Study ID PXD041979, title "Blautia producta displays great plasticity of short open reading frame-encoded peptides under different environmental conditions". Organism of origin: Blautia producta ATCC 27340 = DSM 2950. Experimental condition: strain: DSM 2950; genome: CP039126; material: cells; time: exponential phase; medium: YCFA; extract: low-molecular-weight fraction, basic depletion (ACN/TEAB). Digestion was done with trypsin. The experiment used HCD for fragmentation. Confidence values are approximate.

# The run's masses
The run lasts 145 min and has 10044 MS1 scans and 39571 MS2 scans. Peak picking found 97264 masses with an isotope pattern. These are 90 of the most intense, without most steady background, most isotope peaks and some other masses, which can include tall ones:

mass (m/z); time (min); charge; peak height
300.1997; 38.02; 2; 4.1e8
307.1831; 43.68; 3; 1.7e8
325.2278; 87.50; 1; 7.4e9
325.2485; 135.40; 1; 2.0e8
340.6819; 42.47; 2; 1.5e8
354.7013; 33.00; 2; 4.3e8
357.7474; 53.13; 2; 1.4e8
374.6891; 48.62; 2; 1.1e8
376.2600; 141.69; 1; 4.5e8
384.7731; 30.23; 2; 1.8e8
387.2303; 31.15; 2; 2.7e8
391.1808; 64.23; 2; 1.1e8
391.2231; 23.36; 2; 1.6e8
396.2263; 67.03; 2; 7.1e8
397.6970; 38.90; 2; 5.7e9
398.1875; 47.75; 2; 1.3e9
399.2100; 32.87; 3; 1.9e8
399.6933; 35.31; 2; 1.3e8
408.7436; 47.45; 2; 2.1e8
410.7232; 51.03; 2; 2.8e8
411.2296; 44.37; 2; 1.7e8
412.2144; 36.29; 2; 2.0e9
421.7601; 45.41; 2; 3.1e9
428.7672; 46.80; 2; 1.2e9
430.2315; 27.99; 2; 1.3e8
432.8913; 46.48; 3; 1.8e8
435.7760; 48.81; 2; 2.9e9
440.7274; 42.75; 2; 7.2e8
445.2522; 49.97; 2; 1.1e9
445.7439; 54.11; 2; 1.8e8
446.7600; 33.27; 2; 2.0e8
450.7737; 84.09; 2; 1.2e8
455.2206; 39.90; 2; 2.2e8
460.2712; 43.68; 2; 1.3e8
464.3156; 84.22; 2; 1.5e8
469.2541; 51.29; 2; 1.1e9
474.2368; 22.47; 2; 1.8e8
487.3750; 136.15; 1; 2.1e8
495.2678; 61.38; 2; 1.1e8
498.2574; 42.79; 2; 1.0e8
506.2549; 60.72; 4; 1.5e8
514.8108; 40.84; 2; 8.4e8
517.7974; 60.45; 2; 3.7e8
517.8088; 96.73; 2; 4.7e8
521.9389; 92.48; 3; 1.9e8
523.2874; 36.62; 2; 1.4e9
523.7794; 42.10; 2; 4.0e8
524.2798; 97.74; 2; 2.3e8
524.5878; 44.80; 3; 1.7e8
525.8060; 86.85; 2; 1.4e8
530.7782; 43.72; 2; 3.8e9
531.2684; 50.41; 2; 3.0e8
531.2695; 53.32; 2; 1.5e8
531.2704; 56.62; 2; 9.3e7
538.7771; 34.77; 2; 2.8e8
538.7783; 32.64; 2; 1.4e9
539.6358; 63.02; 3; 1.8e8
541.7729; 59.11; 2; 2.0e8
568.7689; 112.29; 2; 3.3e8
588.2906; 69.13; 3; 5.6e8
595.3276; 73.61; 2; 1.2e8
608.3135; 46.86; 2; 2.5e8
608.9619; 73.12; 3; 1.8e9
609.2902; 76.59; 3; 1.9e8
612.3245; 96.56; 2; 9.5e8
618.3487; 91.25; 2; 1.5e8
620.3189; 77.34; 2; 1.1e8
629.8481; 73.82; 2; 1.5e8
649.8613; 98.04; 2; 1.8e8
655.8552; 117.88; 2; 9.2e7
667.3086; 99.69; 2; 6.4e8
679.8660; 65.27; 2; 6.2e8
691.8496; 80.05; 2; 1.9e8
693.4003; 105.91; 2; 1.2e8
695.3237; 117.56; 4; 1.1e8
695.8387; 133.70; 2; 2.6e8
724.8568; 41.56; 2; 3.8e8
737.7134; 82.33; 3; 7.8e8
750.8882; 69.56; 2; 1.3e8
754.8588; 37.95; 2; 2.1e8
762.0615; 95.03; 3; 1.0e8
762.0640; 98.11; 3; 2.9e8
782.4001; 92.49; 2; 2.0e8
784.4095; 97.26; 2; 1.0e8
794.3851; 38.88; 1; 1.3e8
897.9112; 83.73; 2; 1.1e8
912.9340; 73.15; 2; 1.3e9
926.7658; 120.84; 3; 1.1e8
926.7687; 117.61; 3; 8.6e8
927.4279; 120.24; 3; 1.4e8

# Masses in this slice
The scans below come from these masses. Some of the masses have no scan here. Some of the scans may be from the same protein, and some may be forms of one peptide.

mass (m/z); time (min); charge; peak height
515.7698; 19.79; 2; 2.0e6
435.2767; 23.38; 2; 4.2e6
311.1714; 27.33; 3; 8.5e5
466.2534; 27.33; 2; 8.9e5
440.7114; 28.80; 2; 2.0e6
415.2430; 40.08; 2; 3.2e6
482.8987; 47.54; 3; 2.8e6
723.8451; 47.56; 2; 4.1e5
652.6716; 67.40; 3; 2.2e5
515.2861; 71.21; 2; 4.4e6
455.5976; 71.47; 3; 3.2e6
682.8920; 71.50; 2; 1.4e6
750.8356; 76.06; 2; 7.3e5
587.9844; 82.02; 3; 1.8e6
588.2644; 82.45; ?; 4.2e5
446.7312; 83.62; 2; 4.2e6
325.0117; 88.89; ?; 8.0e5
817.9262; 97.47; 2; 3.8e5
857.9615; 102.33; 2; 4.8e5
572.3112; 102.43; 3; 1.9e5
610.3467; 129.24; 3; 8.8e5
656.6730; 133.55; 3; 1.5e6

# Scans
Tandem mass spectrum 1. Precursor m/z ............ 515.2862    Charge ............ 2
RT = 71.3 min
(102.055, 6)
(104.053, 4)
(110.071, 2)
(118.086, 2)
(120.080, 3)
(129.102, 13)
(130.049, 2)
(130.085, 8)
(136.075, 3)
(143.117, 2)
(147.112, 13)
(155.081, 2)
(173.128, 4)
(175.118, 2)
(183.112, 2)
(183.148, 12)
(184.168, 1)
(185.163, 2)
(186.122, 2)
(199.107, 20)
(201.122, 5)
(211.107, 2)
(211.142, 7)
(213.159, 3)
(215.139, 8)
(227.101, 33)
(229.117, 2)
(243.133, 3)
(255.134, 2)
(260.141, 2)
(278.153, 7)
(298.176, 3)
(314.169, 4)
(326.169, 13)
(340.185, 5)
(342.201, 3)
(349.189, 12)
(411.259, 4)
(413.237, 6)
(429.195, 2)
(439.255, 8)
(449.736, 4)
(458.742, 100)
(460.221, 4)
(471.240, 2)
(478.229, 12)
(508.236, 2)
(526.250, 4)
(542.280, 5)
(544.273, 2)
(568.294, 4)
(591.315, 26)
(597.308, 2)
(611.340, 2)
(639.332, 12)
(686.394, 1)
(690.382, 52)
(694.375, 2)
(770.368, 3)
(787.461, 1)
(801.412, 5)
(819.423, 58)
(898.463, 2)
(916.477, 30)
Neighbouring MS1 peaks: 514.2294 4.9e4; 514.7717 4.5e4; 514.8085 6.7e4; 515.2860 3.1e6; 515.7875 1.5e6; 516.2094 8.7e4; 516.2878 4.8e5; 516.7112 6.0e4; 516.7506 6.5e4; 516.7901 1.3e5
Leading candidate: LPEVIEAMK (0.99)
Protein: Fe-S-containing hydro-lyase (GXM18_18345, A0ABX6JAV7)
Peak assignments:
mz,ion
102.055,immonium E
104.053,immonium M
129.102,y1-H2O
130.085,y1-NH3
147.112,y1
183.148,a2
185.163,int(VI-CO)
199.107,int(PE-CO)
201.122,int(EV-CO)
211.107,int(EV-H2O)
211.142,b2
213.159,int(VI)
215.139,int(IE-CO)
227.101,int(PE)
229.117,int(EV)
243.133,int(IE)
260.141,y2-H2O
278.153,y2
314.169,int(IEA)
326.169,int(PEV)
340.185,b3
342.201,int(EVI)
349.189,y3
411.259,a4
413.237,int(VIEA)
439.255,b4
449.736,y8-H2O++
458.742,y8++
460.221,y4-H2O
471.240,int(EVIE)
478.229,y4
568.294,int(PEVIE)
591.315,y5
639.332,int(PEVIEA)
690.382,y6
801.412,y7-H2O
819.423,y7
898.463,y8-H2O
916.477,y8

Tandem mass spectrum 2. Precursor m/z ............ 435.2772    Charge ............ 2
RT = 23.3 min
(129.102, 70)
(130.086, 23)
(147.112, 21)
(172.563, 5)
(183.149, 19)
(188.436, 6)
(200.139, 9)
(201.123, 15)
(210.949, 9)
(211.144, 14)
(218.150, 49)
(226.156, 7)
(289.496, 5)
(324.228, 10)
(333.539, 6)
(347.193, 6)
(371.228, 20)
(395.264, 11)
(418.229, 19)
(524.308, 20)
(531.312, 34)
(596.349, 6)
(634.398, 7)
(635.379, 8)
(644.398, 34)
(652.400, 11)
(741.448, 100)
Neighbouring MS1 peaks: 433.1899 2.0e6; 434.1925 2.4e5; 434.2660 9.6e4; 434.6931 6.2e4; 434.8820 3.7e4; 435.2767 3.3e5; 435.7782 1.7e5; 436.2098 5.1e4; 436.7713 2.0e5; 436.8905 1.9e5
Leading candidate: KPLLAEAK (0.99)
Protein: Uncharacterized protein (GXM18_01345, A0ABX6J2D9)
Peak assignments:
mz,ion
129.102,y1-H2O
130.086,y1-NH3
147.112,y1
183.149,int(PL-CO)
200.139,y2-H2O
201.123,y2-NH3
211.144,int(PL)
218.150,y2
226.156,b2
324.228,int(PLL)
347.193,y3
371.228,y7++
395.264,int(PLLA)
418.229,y4
524.308,int(PLLAE)
531.312,y5
634.398,b6-H2O
635.379,b6-NH3
644.398,y6
652.400,b6
741.448,y7

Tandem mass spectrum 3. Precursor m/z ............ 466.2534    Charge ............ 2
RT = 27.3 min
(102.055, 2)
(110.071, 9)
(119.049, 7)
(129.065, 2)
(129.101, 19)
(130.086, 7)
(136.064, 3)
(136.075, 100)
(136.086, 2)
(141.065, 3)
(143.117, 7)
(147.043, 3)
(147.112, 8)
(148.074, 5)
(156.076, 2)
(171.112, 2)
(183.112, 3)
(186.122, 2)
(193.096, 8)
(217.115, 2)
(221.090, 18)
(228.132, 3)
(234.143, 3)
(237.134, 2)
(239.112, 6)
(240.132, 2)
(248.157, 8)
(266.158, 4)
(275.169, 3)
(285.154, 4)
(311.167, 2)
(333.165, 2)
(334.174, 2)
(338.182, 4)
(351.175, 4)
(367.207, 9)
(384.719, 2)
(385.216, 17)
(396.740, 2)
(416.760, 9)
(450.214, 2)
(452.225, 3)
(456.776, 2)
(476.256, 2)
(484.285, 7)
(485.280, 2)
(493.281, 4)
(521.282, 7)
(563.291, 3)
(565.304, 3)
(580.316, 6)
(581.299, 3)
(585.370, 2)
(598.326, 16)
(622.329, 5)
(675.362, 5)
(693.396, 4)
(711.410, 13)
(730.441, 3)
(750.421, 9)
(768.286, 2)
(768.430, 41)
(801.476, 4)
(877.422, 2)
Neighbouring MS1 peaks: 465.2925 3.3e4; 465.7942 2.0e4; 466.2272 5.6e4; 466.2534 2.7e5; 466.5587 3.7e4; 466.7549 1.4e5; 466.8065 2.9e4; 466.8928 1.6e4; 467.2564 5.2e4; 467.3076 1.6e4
Leading candidate: YGLNVHTK (0.99)
Protein: 23S rRNA (Uracil(1939)-C(5))-methyltransferase RlmD (rlmD, A0ABX6JCG6)
Peak assignments:
mz,ion
110.071,immonium H
129.101,y1-H2O
130.086,y1-NH3
136.075,immonium Y
143.117,int(GL-CO)
147.112,y1
171.112,int(GL)
193.096,a2
221.090,b2
228.132,int(LN)
237.134,int(VH)
239.112,int(HT)
248.157,y2
285.154,int(GLN)
334.174,b3
338.182,int(VHT)
351.175,int(NVH)
367.207,y3-H2O
384.719,y7++
385.216,y3
452.225,int(NVHT)
484.285,y4
580.316,y5-H2O
581.299,y5-NH3
598.326,y5
693.396,y6-H2O
711.410,y6
750.421,y7-H2O
768.430,y7

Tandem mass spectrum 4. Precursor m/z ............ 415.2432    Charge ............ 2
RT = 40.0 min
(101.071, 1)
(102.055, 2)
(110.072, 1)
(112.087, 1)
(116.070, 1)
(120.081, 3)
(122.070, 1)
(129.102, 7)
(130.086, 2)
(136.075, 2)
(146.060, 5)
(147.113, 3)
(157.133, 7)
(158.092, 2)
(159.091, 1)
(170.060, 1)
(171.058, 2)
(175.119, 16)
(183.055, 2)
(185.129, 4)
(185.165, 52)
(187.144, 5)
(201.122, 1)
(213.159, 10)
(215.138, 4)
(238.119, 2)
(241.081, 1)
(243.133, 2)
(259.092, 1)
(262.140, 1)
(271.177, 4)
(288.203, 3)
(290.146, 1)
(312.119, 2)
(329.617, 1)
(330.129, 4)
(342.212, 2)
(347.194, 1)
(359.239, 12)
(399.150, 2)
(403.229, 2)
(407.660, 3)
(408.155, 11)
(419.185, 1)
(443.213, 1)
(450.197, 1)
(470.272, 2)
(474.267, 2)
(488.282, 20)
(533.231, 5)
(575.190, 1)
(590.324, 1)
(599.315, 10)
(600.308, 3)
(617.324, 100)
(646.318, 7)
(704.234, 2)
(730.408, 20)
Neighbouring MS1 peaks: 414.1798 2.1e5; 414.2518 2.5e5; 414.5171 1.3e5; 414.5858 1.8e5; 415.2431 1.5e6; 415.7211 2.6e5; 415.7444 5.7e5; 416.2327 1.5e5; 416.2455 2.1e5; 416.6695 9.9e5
Leading candidate: VIEEALR (0.95)
Protein: 23S rRNA (Uracil(1939)-C(5))-methyltransferase RlmD (rlmD, A0ABX6JCG6)
Peak assignments:
mz,ion
102.055,immonium E
112.087,immonium R-NH3
157.133,int(AL-CO)
158.092,y1-NH3
175.119,y1
185.129,int(AL)
185.165,a2
213.159,b2
215.138,int(IE-CO)
241.081,int(EE-H2O)
243.133,int(IE)
259.092,int(EE)
271.177,y2-NH3
288.203,y2
312.119,int(EEA-H2O)
330.129,int(EEA)
342.212,y3-NH3
359.239,y3
443.213,int(IEEA)
470.272,y4-H2O
488.282,y4
599.315,y5-H2O
617.324,y5
730.408,y6

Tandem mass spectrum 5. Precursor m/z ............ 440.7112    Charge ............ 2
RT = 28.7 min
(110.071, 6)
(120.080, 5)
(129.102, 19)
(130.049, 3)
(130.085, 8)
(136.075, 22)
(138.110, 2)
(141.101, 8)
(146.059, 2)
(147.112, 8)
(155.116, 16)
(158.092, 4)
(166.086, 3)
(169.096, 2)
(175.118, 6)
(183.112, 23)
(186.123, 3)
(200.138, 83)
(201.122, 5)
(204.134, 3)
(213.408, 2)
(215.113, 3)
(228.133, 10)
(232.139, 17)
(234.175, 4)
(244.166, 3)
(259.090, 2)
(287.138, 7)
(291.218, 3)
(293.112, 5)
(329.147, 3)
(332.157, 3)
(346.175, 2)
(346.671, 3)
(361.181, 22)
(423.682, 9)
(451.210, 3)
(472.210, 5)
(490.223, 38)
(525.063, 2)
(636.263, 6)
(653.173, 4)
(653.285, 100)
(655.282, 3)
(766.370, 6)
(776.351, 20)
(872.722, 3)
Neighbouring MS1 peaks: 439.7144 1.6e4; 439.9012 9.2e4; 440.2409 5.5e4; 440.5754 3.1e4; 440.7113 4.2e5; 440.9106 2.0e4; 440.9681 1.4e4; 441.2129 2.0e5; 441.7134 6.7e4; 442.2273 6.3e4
Leading candidate: NLYEEGR (0.99)
Protein: Fe-S-containing hydro-lyase (GXM18_18345, A0ABX6JAV7)
Peak assignments:
mz,ion
136.075,immonium Y
158.092,y1-NH3
175.118,y1
200.138,a2
215.113,y2-NH3
228.133,b2
232.139,y2
259.090,int(EE)
293.112,int(YE)
361.181,y3
472.210,y4-H2O
490.223,y4
636.263,y5-NH3
653.285,y5
766.370,y6

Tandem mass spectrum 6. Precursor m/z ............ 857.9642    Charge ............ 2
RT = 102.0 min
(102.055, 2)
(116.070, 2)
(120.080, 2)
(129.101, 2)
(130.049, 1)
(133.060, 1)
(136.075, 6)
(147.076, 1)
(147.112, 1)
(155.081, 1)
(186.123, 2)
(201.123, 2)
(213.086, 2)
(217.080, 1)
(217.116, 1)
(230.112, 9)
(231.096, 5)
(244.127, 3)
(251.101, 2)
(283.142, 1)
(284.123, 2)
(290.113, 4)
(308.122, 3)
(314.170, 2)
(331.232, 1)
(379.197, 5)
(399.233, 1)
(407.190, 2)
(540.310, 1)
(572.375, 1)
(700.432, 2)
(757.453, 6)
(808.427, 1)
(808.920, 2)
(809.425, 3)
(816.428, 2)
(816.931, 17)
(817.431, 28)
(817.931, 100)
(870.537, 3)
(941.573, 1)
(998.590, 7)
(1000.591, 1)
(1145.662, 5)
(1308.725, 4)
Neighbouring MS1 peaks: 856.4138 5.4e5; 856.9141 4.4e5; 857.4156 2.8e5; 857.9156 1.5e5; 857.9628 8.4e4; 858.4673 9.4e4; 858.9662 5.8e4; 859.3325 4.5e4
Leading candidate: YSGVYFGAIGGAGALLAK (0.99)
Protein: Fe-S-containing hydro-lyase (GXM18_18345, A0ABX6JAV7)
Peak assignments:
mz,ion
120.080,immonium F
129.101,y1-H2O
136.075,immonium Y
147.112,y1
201.123,y2-NH3
244.127,int(SGV)
251.101,b2
290.113,b3-H2O
308.122,b3
331.232,y3
379.197,a4
407.190,b4
572.375,y6
700.432,y8
757.453,y9
870.537,y10
941.573,y11
998.590,y12
1145.662,y13
1308.725,y14

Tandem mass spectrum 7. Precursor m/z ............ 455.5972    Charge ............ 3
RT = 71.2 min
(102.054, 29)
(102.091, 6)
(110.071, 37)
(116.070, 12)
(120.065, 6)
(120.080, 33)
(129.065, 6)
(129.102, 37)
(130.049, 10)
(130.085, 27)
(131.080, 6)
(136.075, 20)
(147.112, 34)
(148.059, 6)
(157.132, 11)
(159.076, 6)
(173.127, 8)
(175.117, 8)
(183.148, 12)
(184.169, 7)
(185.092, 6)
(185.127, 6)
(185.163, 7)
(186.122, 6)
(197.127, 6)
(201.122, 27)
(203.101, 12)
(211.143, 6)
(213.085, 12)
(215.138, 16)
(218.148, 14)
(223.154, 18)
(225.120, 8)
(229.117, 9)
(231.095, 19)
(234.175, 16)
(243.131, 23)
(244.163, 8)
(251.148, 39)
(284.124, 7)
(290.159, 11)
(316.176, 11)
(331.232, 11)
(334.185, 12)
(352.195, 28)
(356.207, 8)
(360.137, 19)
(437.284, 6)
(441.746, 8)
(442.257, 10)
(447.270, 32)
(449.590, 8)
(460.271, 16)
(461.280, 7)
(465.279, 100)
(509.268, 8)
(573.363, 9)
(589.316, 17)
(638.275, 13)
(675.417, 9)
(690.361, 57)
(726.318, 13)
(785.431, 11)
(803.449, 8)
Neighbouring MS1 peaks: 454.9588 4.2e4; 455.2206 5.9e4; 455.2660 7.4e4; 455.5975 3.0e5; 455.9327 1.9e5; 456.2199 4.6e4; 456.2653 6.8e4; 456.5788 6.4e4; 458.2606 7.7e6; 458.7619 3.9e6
Leading candidate: HITLPLTEELAK (0.99)
Protein: Fe-S-containing hydro-lyase (GXM18_18345, A0ABX6JAV7)
Peak assignments:
mz,ion
102.054,immonium E
110.071,immonium H
129.102,y1-H2O
130.085,y1-NH3
147.112,y1
157.132,int(LA-CO)
183.148,int(LP-CO)
185.127,int(LA)
197.127,int(IT-H2O)
201.122,y2-NH3
203.101,int(TE-CO)
211.143,int(LP)
213.085,int(TE-H2O)
215.138,int(IT)
218.148,y2
223.154,a2
225.120,int(EL-H2O)
231.095,int(TE)
243.131,int(EL)
251.148,b2
331.232,y3
334.185,b3-H2O
352.195,b3
360.137,int(TEE)
437.284,a4
441.746,y8-H2O++
447.270,b4-H2O
449.590,parent-H2O+++
460.271,y4
465.279,b4
589.316,y5
675.417,b6
690.361,y6
785.431,y7-H2O
803.449,y7

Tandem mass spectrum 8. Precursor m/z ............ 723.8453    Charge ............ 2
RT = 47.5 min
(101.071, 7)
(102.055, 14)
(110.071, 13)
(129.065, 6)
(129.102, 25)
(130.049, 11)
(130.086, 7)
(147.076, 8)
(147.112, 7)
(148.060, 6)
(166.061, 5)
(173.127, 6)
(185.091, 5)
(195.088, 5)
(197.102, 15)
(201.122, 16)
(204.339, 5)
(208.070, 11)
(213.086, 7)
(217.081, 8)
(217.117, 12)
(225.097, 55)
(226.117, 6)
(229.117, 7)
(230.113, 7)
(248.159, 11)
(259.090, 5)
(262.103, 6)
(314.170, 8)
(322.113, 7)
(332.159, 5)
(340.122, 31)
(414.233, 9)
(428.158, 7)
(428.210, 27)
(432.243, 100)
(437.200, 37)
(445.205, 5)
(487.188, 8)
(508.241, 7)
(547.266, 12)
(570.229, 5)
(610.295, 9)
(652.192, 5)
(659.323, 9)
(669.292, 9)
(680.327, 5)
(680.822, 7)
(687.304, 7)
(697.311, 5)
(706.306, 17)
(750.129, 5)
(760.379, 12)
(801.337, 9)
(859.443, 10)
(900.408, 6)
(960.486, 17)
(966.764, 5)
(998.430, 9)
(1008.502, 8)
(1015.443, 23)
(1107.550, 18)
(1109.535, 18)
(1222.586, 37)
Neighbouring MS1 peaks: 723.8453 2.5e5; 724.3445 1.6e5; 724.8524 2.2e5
Leading candidate: SHDFTVNVDPSTK (0.99)
Protein: Uncharacterized protein (GXM18_01345, A0ABX6J2D9)
Peak assignments:
mz,ion
110.071,immonium H
129.102,y1-H2O
130.086,y1-NH3
147.112,y1
173.127,int(TV-CO)
185.091,int(PS)
197.102,a2
201.122,int(TV)
213.086,int(DP)
225.097,b2
248.159,y2
322.113,b3-H2O
340.122,b3
414.233,y4-H2O
428.210,int(VNVD)
432.243,y4
487.188,b4
547.266,y5
570.229,b5-H2O
669.292,b6-H2O
680.327,y12++
687.304,b6
760.379,y7
801.337,b7
859.443,y8
900.408,b8
960.486,y9
998.430,b9-NH3
1015.443,b9
1107.550,y10
1222.586,y11

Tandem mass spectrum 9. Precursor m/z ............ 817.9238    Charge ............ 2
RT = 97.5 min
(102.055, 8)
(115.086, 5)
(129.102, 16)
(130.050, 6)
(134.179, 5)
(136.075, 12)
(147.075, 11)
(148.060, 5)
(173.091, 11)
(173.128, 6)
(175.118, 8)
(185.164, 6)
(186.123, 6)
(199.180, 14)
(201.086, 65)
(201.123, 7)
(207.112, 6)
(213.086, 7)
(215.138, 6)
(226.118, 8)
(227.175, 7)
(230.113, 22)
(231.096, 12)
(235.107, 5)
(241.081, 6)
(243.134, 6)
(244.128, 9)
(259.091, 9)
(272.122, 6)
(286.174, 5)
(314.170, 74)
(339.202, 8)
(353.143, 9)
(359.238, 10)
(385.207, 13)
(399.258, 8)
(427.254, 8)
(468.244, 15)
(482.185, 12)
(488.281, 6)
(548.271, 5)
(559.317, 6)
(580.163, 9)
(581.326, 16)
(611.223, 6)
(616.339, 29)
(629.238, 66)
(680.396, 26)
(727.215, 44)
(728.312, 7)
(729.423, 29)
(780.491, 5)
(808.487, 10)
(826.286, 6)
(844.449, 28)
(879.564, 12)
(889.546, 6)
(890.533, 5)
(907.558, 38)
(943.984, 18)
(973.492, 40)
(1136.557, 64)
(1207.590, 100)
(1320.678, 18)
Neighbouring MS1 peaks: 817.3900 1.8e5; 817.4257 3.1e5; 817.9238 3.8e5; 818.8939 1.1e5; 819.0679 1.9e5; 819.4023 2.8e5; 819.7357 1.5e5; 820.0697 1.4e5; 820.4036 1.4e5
Leading candidate: AELIAYEDLGAEALR at M+1 (0.99)
Protein: Fe-S-containing hydro-lyase (GXM18_18345, A0ABX6JAV7)
Peak assignments:
mz,ion
102.055,immonium E
136.075,immonium Y
173.091,a2
175.118,y1
199.180,int(LI-CO)
201.086,b2
207.112,int(AY-CO)
215.138,int(EL-CO)
227.175,int(LI)
235.107,int(AY)
243.134,int(EL)
272.122,int(AEA)
286.174,a3
314.170,b3
359.238,y3
385.207,int(AEAL)
399.258,a4
427.254,b4
488.281,y4
559.317,y5
616.339,y6
729.423,y7
844.449,y8
973.492,y9
1136.557,y10
1207.590,y11
1320.678,y12

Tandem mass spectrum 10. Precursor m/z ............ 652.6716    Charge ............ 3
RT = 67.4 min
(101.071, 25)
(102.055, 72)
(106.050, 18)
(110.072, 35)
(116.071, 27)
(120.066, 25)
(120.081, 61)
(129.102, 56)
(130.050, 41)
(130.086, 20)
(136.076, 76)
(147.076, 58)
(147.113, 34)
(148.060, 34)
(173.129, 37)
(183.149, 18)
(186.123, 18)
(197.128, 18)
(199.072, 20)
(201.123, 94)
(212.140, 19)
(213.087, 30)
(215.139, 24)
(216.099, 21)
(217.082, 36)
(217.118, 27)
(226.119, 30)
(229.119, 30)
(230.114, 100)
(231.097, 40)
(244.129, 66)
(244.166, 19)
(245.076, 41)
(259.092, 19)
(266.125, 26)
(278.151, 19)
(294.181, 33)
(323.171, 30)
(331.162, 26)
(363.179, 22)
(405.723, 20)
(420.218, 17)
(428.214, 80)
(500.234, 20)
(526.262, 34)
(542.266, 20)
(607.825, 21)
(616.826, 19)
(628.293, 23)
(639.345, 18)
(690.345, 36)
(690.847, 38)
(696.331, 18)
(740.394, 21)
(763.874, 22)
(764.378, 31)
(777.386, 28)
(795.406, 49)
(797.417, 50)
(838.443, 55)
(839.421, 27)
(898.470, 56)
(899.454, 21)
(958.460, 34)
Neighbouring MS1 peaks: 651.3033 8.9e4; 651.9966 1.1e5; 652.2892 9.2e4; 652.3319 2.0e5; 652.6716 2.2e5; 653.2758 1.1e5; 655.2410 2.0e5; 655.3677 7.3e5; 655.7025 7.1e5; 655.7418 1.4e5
Leading candidate: TLHAGDTVYVTGTIYTSR at M+1 (0.99)
Protein: Fe-S-containing hydro-lyase (GXM18_18345, A0ABX6JAV7)
Peak assignments:
mz,ion
110.072,immonium H
136.076,immonium Y
197.128,b2-H2O
215.139,b2
266.125,int(HAG)
526.262,y4
639.345,y5
696.331,b7
740.394,y6
777.386,b8-H2O
795.406,b8
797.417,y7
898.470,y8
958.460,b9

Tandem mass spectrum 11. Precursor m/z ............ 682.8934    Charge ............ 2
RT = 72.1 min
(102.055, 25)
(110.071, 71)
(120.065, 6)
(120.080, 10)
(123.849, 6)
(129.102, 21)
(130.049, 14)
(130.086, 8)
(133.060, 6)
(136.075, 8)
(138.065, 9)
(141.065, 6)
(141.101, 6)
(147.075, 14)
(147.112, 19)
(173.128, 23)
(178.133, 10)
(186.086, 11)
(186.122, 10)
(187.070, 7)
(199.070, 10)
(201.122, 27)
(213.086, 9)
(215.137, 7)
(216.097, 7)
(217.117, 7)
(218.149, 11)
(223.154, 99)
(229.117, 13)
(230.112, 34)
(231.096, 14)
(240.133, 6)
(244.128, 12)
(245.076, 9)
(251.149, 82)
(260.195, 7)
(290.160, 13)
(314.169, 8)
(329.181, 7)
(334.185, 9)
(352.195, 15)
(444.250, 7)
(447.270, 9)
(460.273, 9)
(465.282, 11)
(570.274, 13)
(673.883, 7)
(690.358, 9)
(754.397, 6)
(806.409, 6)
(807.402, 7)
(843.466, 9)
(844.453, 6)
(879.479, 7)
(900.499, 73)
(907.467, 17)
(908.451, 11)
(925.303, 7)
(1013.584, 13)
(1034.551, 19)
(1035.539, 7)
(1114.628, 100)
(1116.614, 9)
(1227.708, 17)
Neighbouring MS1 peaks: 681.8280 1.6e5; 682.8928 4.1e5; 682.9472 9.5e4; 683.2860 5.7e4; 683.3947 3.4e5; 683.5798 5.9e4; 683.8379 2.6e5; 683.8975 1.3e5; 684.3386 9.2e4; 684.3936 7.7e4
Same neutral mass as scan 7, in a different charge state. Recurring here: scan 7's b2, b3, b4, y1, y2, y4 and y6.
Leading candidate: HITLPLTEELAK (0.99)
Protein: Fe-S-containing hydro-lyase (GXM18_18345, A0ABX6JAV7)
Peak assignments:
mz,ion
102.055,immonium E
110.071,immonium H
129.102,y1-H2O
130.086,y1-NH3
147.112,y1
201.122,y2-NH3
213.086,int(TE-H2O)
215.137,int(IT)
218.149,y2
223.154,a2
231.096,int(TE)
251.149,b2
314.169,int(ELA)
334.185,b3-H2O
352.195,b3
444.250,b8-H2O++
447.270,b4-H2O
460.273,y4
465.282,b4
570.274,int(PLTEE)
673.883,parent-H2O++
690.358,y6
900.499,y8
1013.584,y9
1034.551,b9
1114.628,y10
1227.708,y11

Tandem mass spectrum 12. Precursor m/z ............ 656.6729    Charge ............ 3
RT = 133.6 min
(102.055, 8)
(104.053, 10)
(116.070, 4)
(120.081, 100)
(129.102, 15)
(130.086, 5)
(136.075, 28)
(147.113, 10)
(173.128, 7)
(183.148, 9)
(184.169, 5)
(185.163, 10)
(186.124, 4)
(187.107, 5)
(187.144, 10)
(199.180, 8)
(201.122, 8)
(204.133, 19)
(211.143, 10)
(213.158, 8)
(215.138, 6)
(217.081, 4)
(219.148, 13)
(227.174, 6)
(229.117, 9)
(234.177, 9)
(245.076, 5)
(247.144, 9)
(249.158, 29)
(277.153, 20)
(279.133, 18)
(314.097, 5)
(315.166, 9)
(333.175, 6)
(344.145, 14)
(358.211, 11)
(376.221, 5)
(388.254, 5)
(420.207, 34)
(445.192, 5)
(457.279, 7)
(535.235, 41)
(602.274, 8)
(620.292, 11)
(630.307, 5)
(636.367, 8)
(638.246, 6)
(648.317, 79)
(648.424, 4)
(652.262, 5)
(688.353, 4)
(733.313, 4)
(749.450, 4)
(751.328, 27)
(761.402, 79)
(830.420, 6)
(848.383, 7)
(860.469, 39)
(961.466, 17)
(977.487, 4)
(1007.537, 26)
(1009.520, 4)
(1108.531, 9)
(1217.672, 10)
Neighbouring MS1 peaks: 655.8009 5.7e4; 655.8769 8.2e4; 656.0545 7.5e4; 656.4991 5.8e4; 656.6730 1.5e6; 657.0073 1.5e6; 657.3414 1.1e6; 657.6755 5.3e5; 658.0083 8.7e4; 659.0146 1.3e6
Leading candidate: LYVEDMPLFVIIDSEGK (0.99)
Protein: Fe-S-containing hydro-lyase (GXM18_18345, A0ABX6JAV7)
Peak assignments:
mz,ion
102.055,immonium E
104.053,immonium M
120.081,immonium F
129.102,y1-H2O
130.086,y1-NH3
136.075,immonium Y
147.113,y1
183.148,int(PL-CO)
185.163,int(VI-CO)
186.124,y2-H2O
187.107,y2-NH3
199.180,int(II-CO)
201.122,int(VE-CO)
204.133,y2
211.143,int(PL)
213.158,int(VI)
217.081,int(SE)
219.148,int(FV-CO)
227.174,int(II)
229.117,int(VE)
245.076,int(ED)
247.144,int(FV)
249.158,a2
277.153,b2
315.166,y3-H2O
333.175,y3
344.145,int(VED)
358.211,b3-H2O
376.221,b3
420.207,y4
445.192,int(IDSE)
457.279,int(PLFV)
535.235,y5
602.274,b5-H2O
620.292,b5
630.307,y6-H2O
648.317,y6
733.313,b6-H2O
751.328,b6
761.402,y7
848.383,b7
860.469,y8
961.466,b8
1007.537,y9
1108.531,b9
1217.672,y11

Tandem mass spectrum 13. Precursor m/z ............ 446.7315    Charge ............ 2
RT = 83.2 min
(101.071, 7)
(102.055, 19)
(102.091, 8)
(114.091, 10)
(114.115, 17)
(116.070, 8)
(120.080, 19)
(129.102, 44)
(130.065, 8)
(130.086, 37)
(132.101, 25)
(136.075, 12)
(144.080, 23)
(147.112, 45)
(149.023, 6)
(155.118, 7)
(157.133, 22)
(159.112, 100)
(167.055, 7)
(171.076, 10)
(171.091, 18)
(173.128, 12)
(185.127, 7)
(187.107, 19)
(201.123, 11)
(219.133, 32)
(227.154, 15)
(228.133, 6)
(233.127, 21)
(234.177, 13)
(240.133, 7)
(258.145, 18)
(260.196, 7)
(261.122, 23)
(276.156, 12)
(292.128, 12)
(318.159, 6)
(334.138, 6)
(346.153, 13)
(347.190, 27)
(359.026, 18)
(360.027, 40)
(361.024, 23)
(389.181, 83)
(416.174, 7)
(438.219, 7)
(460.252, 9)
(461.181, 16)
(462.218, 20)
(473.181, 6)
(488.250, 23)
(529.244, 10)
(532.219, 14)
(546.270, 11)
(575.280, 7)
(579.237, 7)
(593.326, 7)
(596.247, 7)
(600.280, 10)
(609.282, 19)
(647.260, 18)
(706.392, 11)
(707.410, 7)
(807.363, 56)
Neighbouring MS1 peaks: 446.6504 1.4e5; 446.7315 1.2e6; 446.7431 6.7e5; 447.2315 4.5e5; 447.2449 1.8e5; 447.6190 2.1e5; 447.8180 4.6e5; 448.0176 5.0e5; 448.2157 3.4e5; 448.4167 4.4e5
Leading candidate: M(ox)IREAEK (0.50)
Protein: Putative endopeptidase p60 (iap_1, A0A4P6LS35), if the peptide is right
Peak assignments:
mz,ion
102.055,immonium E
129.102,y1-H2O
130.086,y1-NH3
147.112,y1
258.145,y2-H2O
261.122,b2
276.156,y2
347.190,y3
438.219,parent-NH3++
529.244,b4-NH3
546.270,b4
600.280,b5-NH3

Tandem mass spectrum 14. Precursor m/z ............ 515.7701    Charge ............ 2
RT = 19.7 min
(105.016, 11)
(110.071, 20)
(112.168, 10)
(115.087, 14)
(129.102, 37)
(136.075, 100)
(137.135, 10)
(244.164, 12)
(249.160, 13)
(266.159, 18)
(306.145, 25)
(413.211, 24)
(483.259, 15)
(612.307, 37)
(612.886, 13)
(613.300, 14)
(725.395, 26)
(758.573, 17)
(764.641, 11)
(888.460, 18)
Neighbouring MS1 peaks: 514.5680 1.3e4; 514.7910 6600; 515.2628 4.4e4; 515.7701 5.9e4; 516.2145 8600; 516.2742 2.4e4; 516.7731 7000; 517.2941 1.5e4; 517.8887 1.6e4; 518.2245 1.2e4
Leading candidate: AAYLAQHKE (0.80)
Protein: Fe-S-containing hydro-lyase (GXM18_18345, A0ABX6JAV7), if the peptide is right
Peak assignments:
mz,ion
110.071,immonium H
115.087,a2
136.075,immonium Y
266.159,int(HK)
306.145,b3
413.211,y3
612.307,y5
725.395,y6
888.460,y7

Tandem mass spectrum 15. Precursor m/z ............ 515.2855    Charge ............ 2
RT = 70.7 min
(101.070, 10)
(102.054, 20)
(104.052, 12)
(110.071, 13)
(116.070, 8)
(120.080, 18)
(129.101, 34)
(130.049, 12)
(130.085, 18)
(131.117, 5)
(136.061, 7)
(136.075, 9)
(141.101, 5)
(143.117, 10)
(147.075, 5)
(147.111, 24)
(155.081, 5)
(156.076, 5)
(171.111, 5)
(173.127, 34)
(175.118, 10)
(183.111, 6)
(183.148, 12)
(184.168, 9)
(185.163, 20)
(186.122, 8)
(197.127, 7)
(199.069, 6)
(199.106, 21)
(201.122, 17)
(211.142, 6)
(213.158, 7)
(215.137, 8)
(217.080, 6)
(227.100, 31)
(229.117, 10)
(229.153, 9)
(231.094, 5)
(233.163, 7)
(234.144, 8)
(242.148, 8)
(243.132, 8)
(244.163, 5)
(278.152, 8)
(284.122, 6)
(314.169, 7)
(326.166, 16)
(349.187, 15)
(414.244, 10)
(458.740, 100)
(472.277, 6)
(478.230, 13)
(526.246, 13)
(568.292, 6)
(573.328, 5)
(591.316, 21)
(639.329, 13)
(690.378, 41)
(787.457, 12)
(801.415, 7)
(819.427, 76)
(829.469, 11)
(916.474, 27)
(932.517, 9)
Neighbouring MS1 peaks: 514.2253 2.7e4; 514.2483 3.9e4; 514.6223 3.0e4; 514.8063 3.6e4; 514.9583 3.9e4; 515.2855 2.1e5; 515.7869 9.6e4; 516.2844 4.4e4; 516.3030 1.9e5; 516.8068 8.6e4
The same precursor as scan 1. Shared peaks include scan 1's y2, y3, y4, y5, y6, y7, y8 and y8++.
Leading candidate: LPEVIEAMK (0.99)
Protein: Fe-S-containing hydro-lyase (GXM18_18345, A0ABX6JAV7)
Peak assignments:
mz,ion
102.054,immonium E
104.052,immonium M
129.101,y1-H2O
130.085,y1-NH3
147.111,y1
183.148,a2
185.163,int(VI-CO)
199.106,int(PE-CO)
201.122,int(EV-CO)
211.142,b2
213.158,int(VI)
215.137,int(IE-CO)
227.100,int(PE)
229.117,int(EV)
243.132,int(IE)
278.152,y2
314.169,int(IEA)
326.166,int(PEV)
349.187,y3
458.740,y8++
478.230,y4
568.292,int(PEVIE)
591.316,y5
639.329,int(PEVIEA)
690.378,y6
801.415,y7-H2O
819.427,y7
916.474,y8

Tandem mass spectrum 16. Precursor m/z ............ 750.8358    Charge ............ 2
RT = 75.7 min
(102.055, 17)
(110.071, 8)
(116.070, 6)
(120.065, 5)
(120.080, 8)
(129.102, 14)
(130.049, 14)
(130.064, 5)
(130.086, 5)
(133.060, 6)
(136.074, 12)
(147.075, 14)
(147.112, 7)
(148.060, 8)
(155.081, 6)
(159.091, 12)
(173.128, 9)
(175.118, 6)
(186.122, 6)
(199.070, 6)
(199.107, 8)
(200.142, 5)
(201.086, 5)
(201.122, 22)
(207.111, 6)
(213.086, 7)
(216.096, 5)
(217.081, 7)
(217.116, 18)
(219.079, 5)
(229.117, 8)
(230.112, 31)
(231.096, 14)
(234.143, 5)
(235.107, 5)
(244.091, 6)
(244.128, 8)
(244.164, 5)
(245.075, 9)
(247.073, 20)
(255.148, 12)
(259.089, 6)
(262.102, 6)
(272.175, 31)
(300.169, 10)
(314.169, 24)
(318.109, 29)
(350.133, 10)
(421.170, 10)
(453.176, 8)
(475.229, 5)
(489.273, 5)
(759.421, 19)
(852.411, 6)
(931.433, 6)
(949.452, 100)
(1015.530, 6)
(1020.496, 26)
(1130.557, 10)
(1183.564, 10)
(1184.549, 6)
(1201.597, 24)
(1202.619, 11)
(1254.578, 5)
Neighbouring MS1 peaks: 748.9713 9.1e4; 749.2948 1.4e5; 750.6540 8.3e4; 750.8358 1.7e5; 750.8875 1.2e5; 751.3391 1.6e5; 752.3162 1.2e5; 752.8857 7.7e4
Leading candidate: MDAYAPTMMSVGAR (0.99)
Protein: Fe-S-containing hydro-lyase (GXM18_18345, A0ABX6JAV7)
Peak assignments:
mz,ion
136.074,immonium Y
175.118,y1
219.079,a2
244.128,int(SVG)
247.073,b2
318.109,b3
350.133,int(DAY)
421.170,int(DAYA)
475.229,y9++
489.273,y5
852.411,y8
931.433,y9-H2O
949.452,y9
1020.496,y10
1183.564,y11
1254.578,y12

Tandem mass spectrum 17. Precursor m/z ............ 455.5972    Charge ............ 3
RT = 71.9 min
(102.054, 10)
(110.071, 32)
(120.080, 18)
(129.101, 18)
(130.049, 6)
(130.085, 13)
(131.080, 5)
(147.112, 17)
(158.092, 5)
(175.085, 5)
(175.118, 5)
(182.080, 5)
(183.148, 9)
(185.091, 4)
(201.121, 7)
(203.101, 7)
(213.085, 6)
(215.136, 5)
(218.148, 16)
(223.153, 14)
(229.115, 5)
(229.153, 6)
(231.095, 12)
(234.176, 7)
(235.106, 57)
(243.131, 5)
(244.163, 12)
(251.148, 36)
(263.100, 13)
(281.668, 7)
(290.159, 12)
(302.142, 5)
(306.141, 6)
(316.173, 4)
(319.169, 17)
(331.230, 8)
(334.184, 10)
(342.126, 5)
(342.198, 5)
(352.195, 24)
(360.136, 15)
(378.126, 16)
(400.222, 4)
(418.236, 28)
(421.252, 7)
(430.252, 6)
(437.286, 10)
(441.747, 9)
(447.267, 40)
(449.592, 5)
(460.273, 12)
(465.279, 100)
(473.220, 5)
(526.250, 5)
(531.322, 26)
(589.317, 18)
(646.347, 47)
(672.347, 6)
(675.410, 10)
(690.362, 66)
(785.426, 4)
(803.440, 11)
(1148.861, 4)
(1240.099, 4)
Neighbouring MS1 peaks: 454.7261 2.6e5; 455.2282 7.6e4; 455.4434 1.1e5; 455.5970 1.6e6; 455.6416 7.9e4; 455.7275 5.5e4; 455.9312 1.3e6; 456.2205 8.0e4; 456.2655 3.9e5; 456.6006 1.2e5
The same precursor as scan 7. Recurring here: scan 7's b6, y1, y2, y3, y4, y5, y6 and y7.
Leading candidate: HITLPLTEELAK (0.99)
Protein: Fe-S-containing hydro-lyase (GXM18_18345, A0ABX6JAV7)
Peak assignments:
mz,ion
102.054,immonium E
110.071,immonium H
129.101,y1-H2O
130.085,y1-NH3
147.112,y1
201.121,y2-NH3
203.101,int(TE-CO)
213.085,int(TE-H2O)
215.136,int(IT)
218.148,y2
223.153,a2
231.095,int(TE)
243.131,int(EL)
251.148,b2
281.668,b5++
331.230,y3
334.184,b3-H2O
342.126,int(TEE-H2O)
352.195,b3
360.136,int(TEE)
437.286,a4
441.747,y8-H2O++
447.267,b4-H2O
449.592,parent-H2O+++
460.273,y4
465.279,b4
473.220,int(LTEE)
589.317,y5
672.347,y6-H2O
675.410,b6
690.362,y6
785.426,y7-H2O
803.440,y7

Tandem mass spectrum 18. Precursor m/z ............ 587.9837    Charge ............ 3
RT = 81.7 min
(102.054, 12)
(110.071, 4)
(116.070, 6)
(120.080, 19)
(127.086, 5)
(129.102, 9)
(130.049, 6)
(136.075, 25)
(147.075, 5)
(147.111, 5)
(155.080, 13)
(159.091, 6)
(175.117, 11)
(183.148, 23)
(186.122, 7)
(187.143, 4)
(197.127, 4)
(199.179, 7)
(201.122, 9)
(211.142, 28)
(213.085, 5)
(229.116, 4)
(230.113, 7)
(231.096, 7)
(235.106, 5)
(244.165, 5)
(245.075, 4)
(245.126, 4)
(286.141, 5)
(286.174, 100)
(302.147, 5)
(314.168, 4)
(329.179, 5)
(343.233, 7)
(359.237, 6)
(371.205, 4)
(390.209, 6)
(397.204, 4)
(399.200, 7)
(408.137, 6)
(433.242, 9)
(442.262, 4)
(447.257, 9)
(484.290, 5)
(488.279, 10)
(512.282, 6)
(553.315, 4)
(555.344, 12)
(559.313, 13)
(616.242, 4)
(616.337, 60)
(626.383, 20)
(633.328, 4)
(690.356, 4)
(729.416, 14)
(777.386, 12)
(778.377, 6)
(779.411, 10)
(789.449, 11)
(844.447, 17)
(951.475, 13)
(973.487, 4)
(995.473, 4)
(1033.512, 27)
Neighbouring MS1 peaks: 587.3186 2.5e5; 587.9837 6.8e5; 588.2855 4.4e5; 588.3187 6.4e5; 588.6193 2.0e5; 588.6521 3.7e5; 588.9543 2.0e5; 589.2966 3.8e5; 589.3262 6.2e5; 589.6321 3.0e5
Leading candidate: KAELIAYEDLGAEALR (0.99)
Protein: Fe-S-containing hydro-lyase (GXM18_18345, A0ABX6JAV7)
Peak assignments:
mz,ion
102.054,immonium E
136.075,immonium Y
175.117,y1
314.168,int(AEL)
329.179,b3
359.237,y3
408.137,int(YED)
442.262,b4
488.279,y4
555.344,b5
559.313,y5
616.337,y6
626.383,b6
729.416,y7
789.449,b7
844.447,y8
973.487,y9
1033.512,b9

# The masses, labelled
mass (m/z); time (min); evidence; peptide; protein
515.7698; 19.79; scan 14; AAYLAQHKE (uncertain); Fe-S-containing hydro-lyase (A0ABX6JAV7), if the peptide is right
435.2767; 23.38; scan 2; KPLLAEAK; Uncharacterized protein (A0ABX6J2D9)
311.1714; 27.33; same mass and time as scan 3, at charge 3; YGLNVHTK; rlmD
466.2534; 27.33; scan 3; YGLNVHTK; rlmD
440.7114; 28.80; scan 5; NLYEEGR; Fe-S-containing hydro-lyase (A0ABX6JAV7)
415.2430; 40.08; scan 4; VIEEALR; rlmD
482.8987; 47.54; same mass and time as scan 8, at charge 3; SHDFTVNVDPSTK; Uncharacterized protein (A0ABX6J2D9)
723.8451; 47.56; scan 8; SHDFTVNVDPSTK; Uncharacterized protein (A0ABX6J2D9)
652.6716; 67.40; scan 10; TLHAGDTVYVTGTIYTSR at M+1; Fe-S-containing hydro-lyase (A0ABX6JAV7)
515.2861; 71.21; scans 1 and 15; LPEVIEAMK; Fe-S-containing hydro-lyase (A0ABX6JAV7)
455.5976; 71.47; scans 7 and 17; HITLPLTEELAK; Fe-S-containing hydro-lyase (A0ABX6JAV7)
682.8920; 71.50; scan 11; HITLPLTEELAK; Fe-S-containing hydro-lyase (A0ABX6JAV7)
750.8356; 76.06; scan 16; MDAYAPTMMSVGAR; Fe-S-containing hydro-lyase (A0ABX6JAV7)
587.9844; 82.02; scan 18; KAELIAYEDLGAEALR; Fe-S-containing hydro-lyase (A0ABX6JAV7)
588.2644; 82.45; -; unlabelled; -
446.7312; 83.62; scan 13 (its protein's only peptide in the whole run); M(ox)IREAEK (uncertain); Putative endopeptidase p60 (A0A4P6LS35), if the peptide is right (rests on one peptide)
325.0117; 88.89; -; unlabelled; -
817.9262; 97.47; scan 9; AELIAYEDLGAEALR at M+1; Fe-S-containing hydro-lyase (A0ABX6JAV7)
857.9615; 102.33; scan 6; YSGVYFGAIGGAGALLAK; Fe-S-containing hydro-lyase (A0ABX6JAV7)
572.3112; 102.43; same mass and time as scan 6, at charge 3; YSGVYFGAIGGAGALLAK; Fe-S-containing hydro-lyase (A0ABX6JAV7)
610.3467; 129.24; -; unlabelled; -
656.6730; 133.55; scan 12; LYVEDMPLFVIIDSEGK; Fe-S-containing hydro-lyase (A0ABX6JAV7)

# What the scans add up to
- Scans 1, 5, 6, 7, 9, 10, 11, 12, 15, 16, 17 and 18: 9 peptides of Fe-S-containing hydro-lyase (GXM18_18345, A0ABX6JAV7). These scans cover residues 4-33, 84-97, 106-114, 116-133, 137-152 and 154-177 of its 186 residues. Scan 14 may belong here too.
- Scans 2 and 8: 2 peptides of Uncharacterized protein (GXM18_01345, A0ABX6J2D9). These scans cover residues 21-28 and 36-48 of its 57 residues.
- Scans 3 and 4: 2 peptides of 23S rRNA (Uracil(1939)-C(5))-methyltransferase RlmD (rlmD, A0ABX6JCG6). These scans cover residues 496-503 and 540-546 of its 552 residues.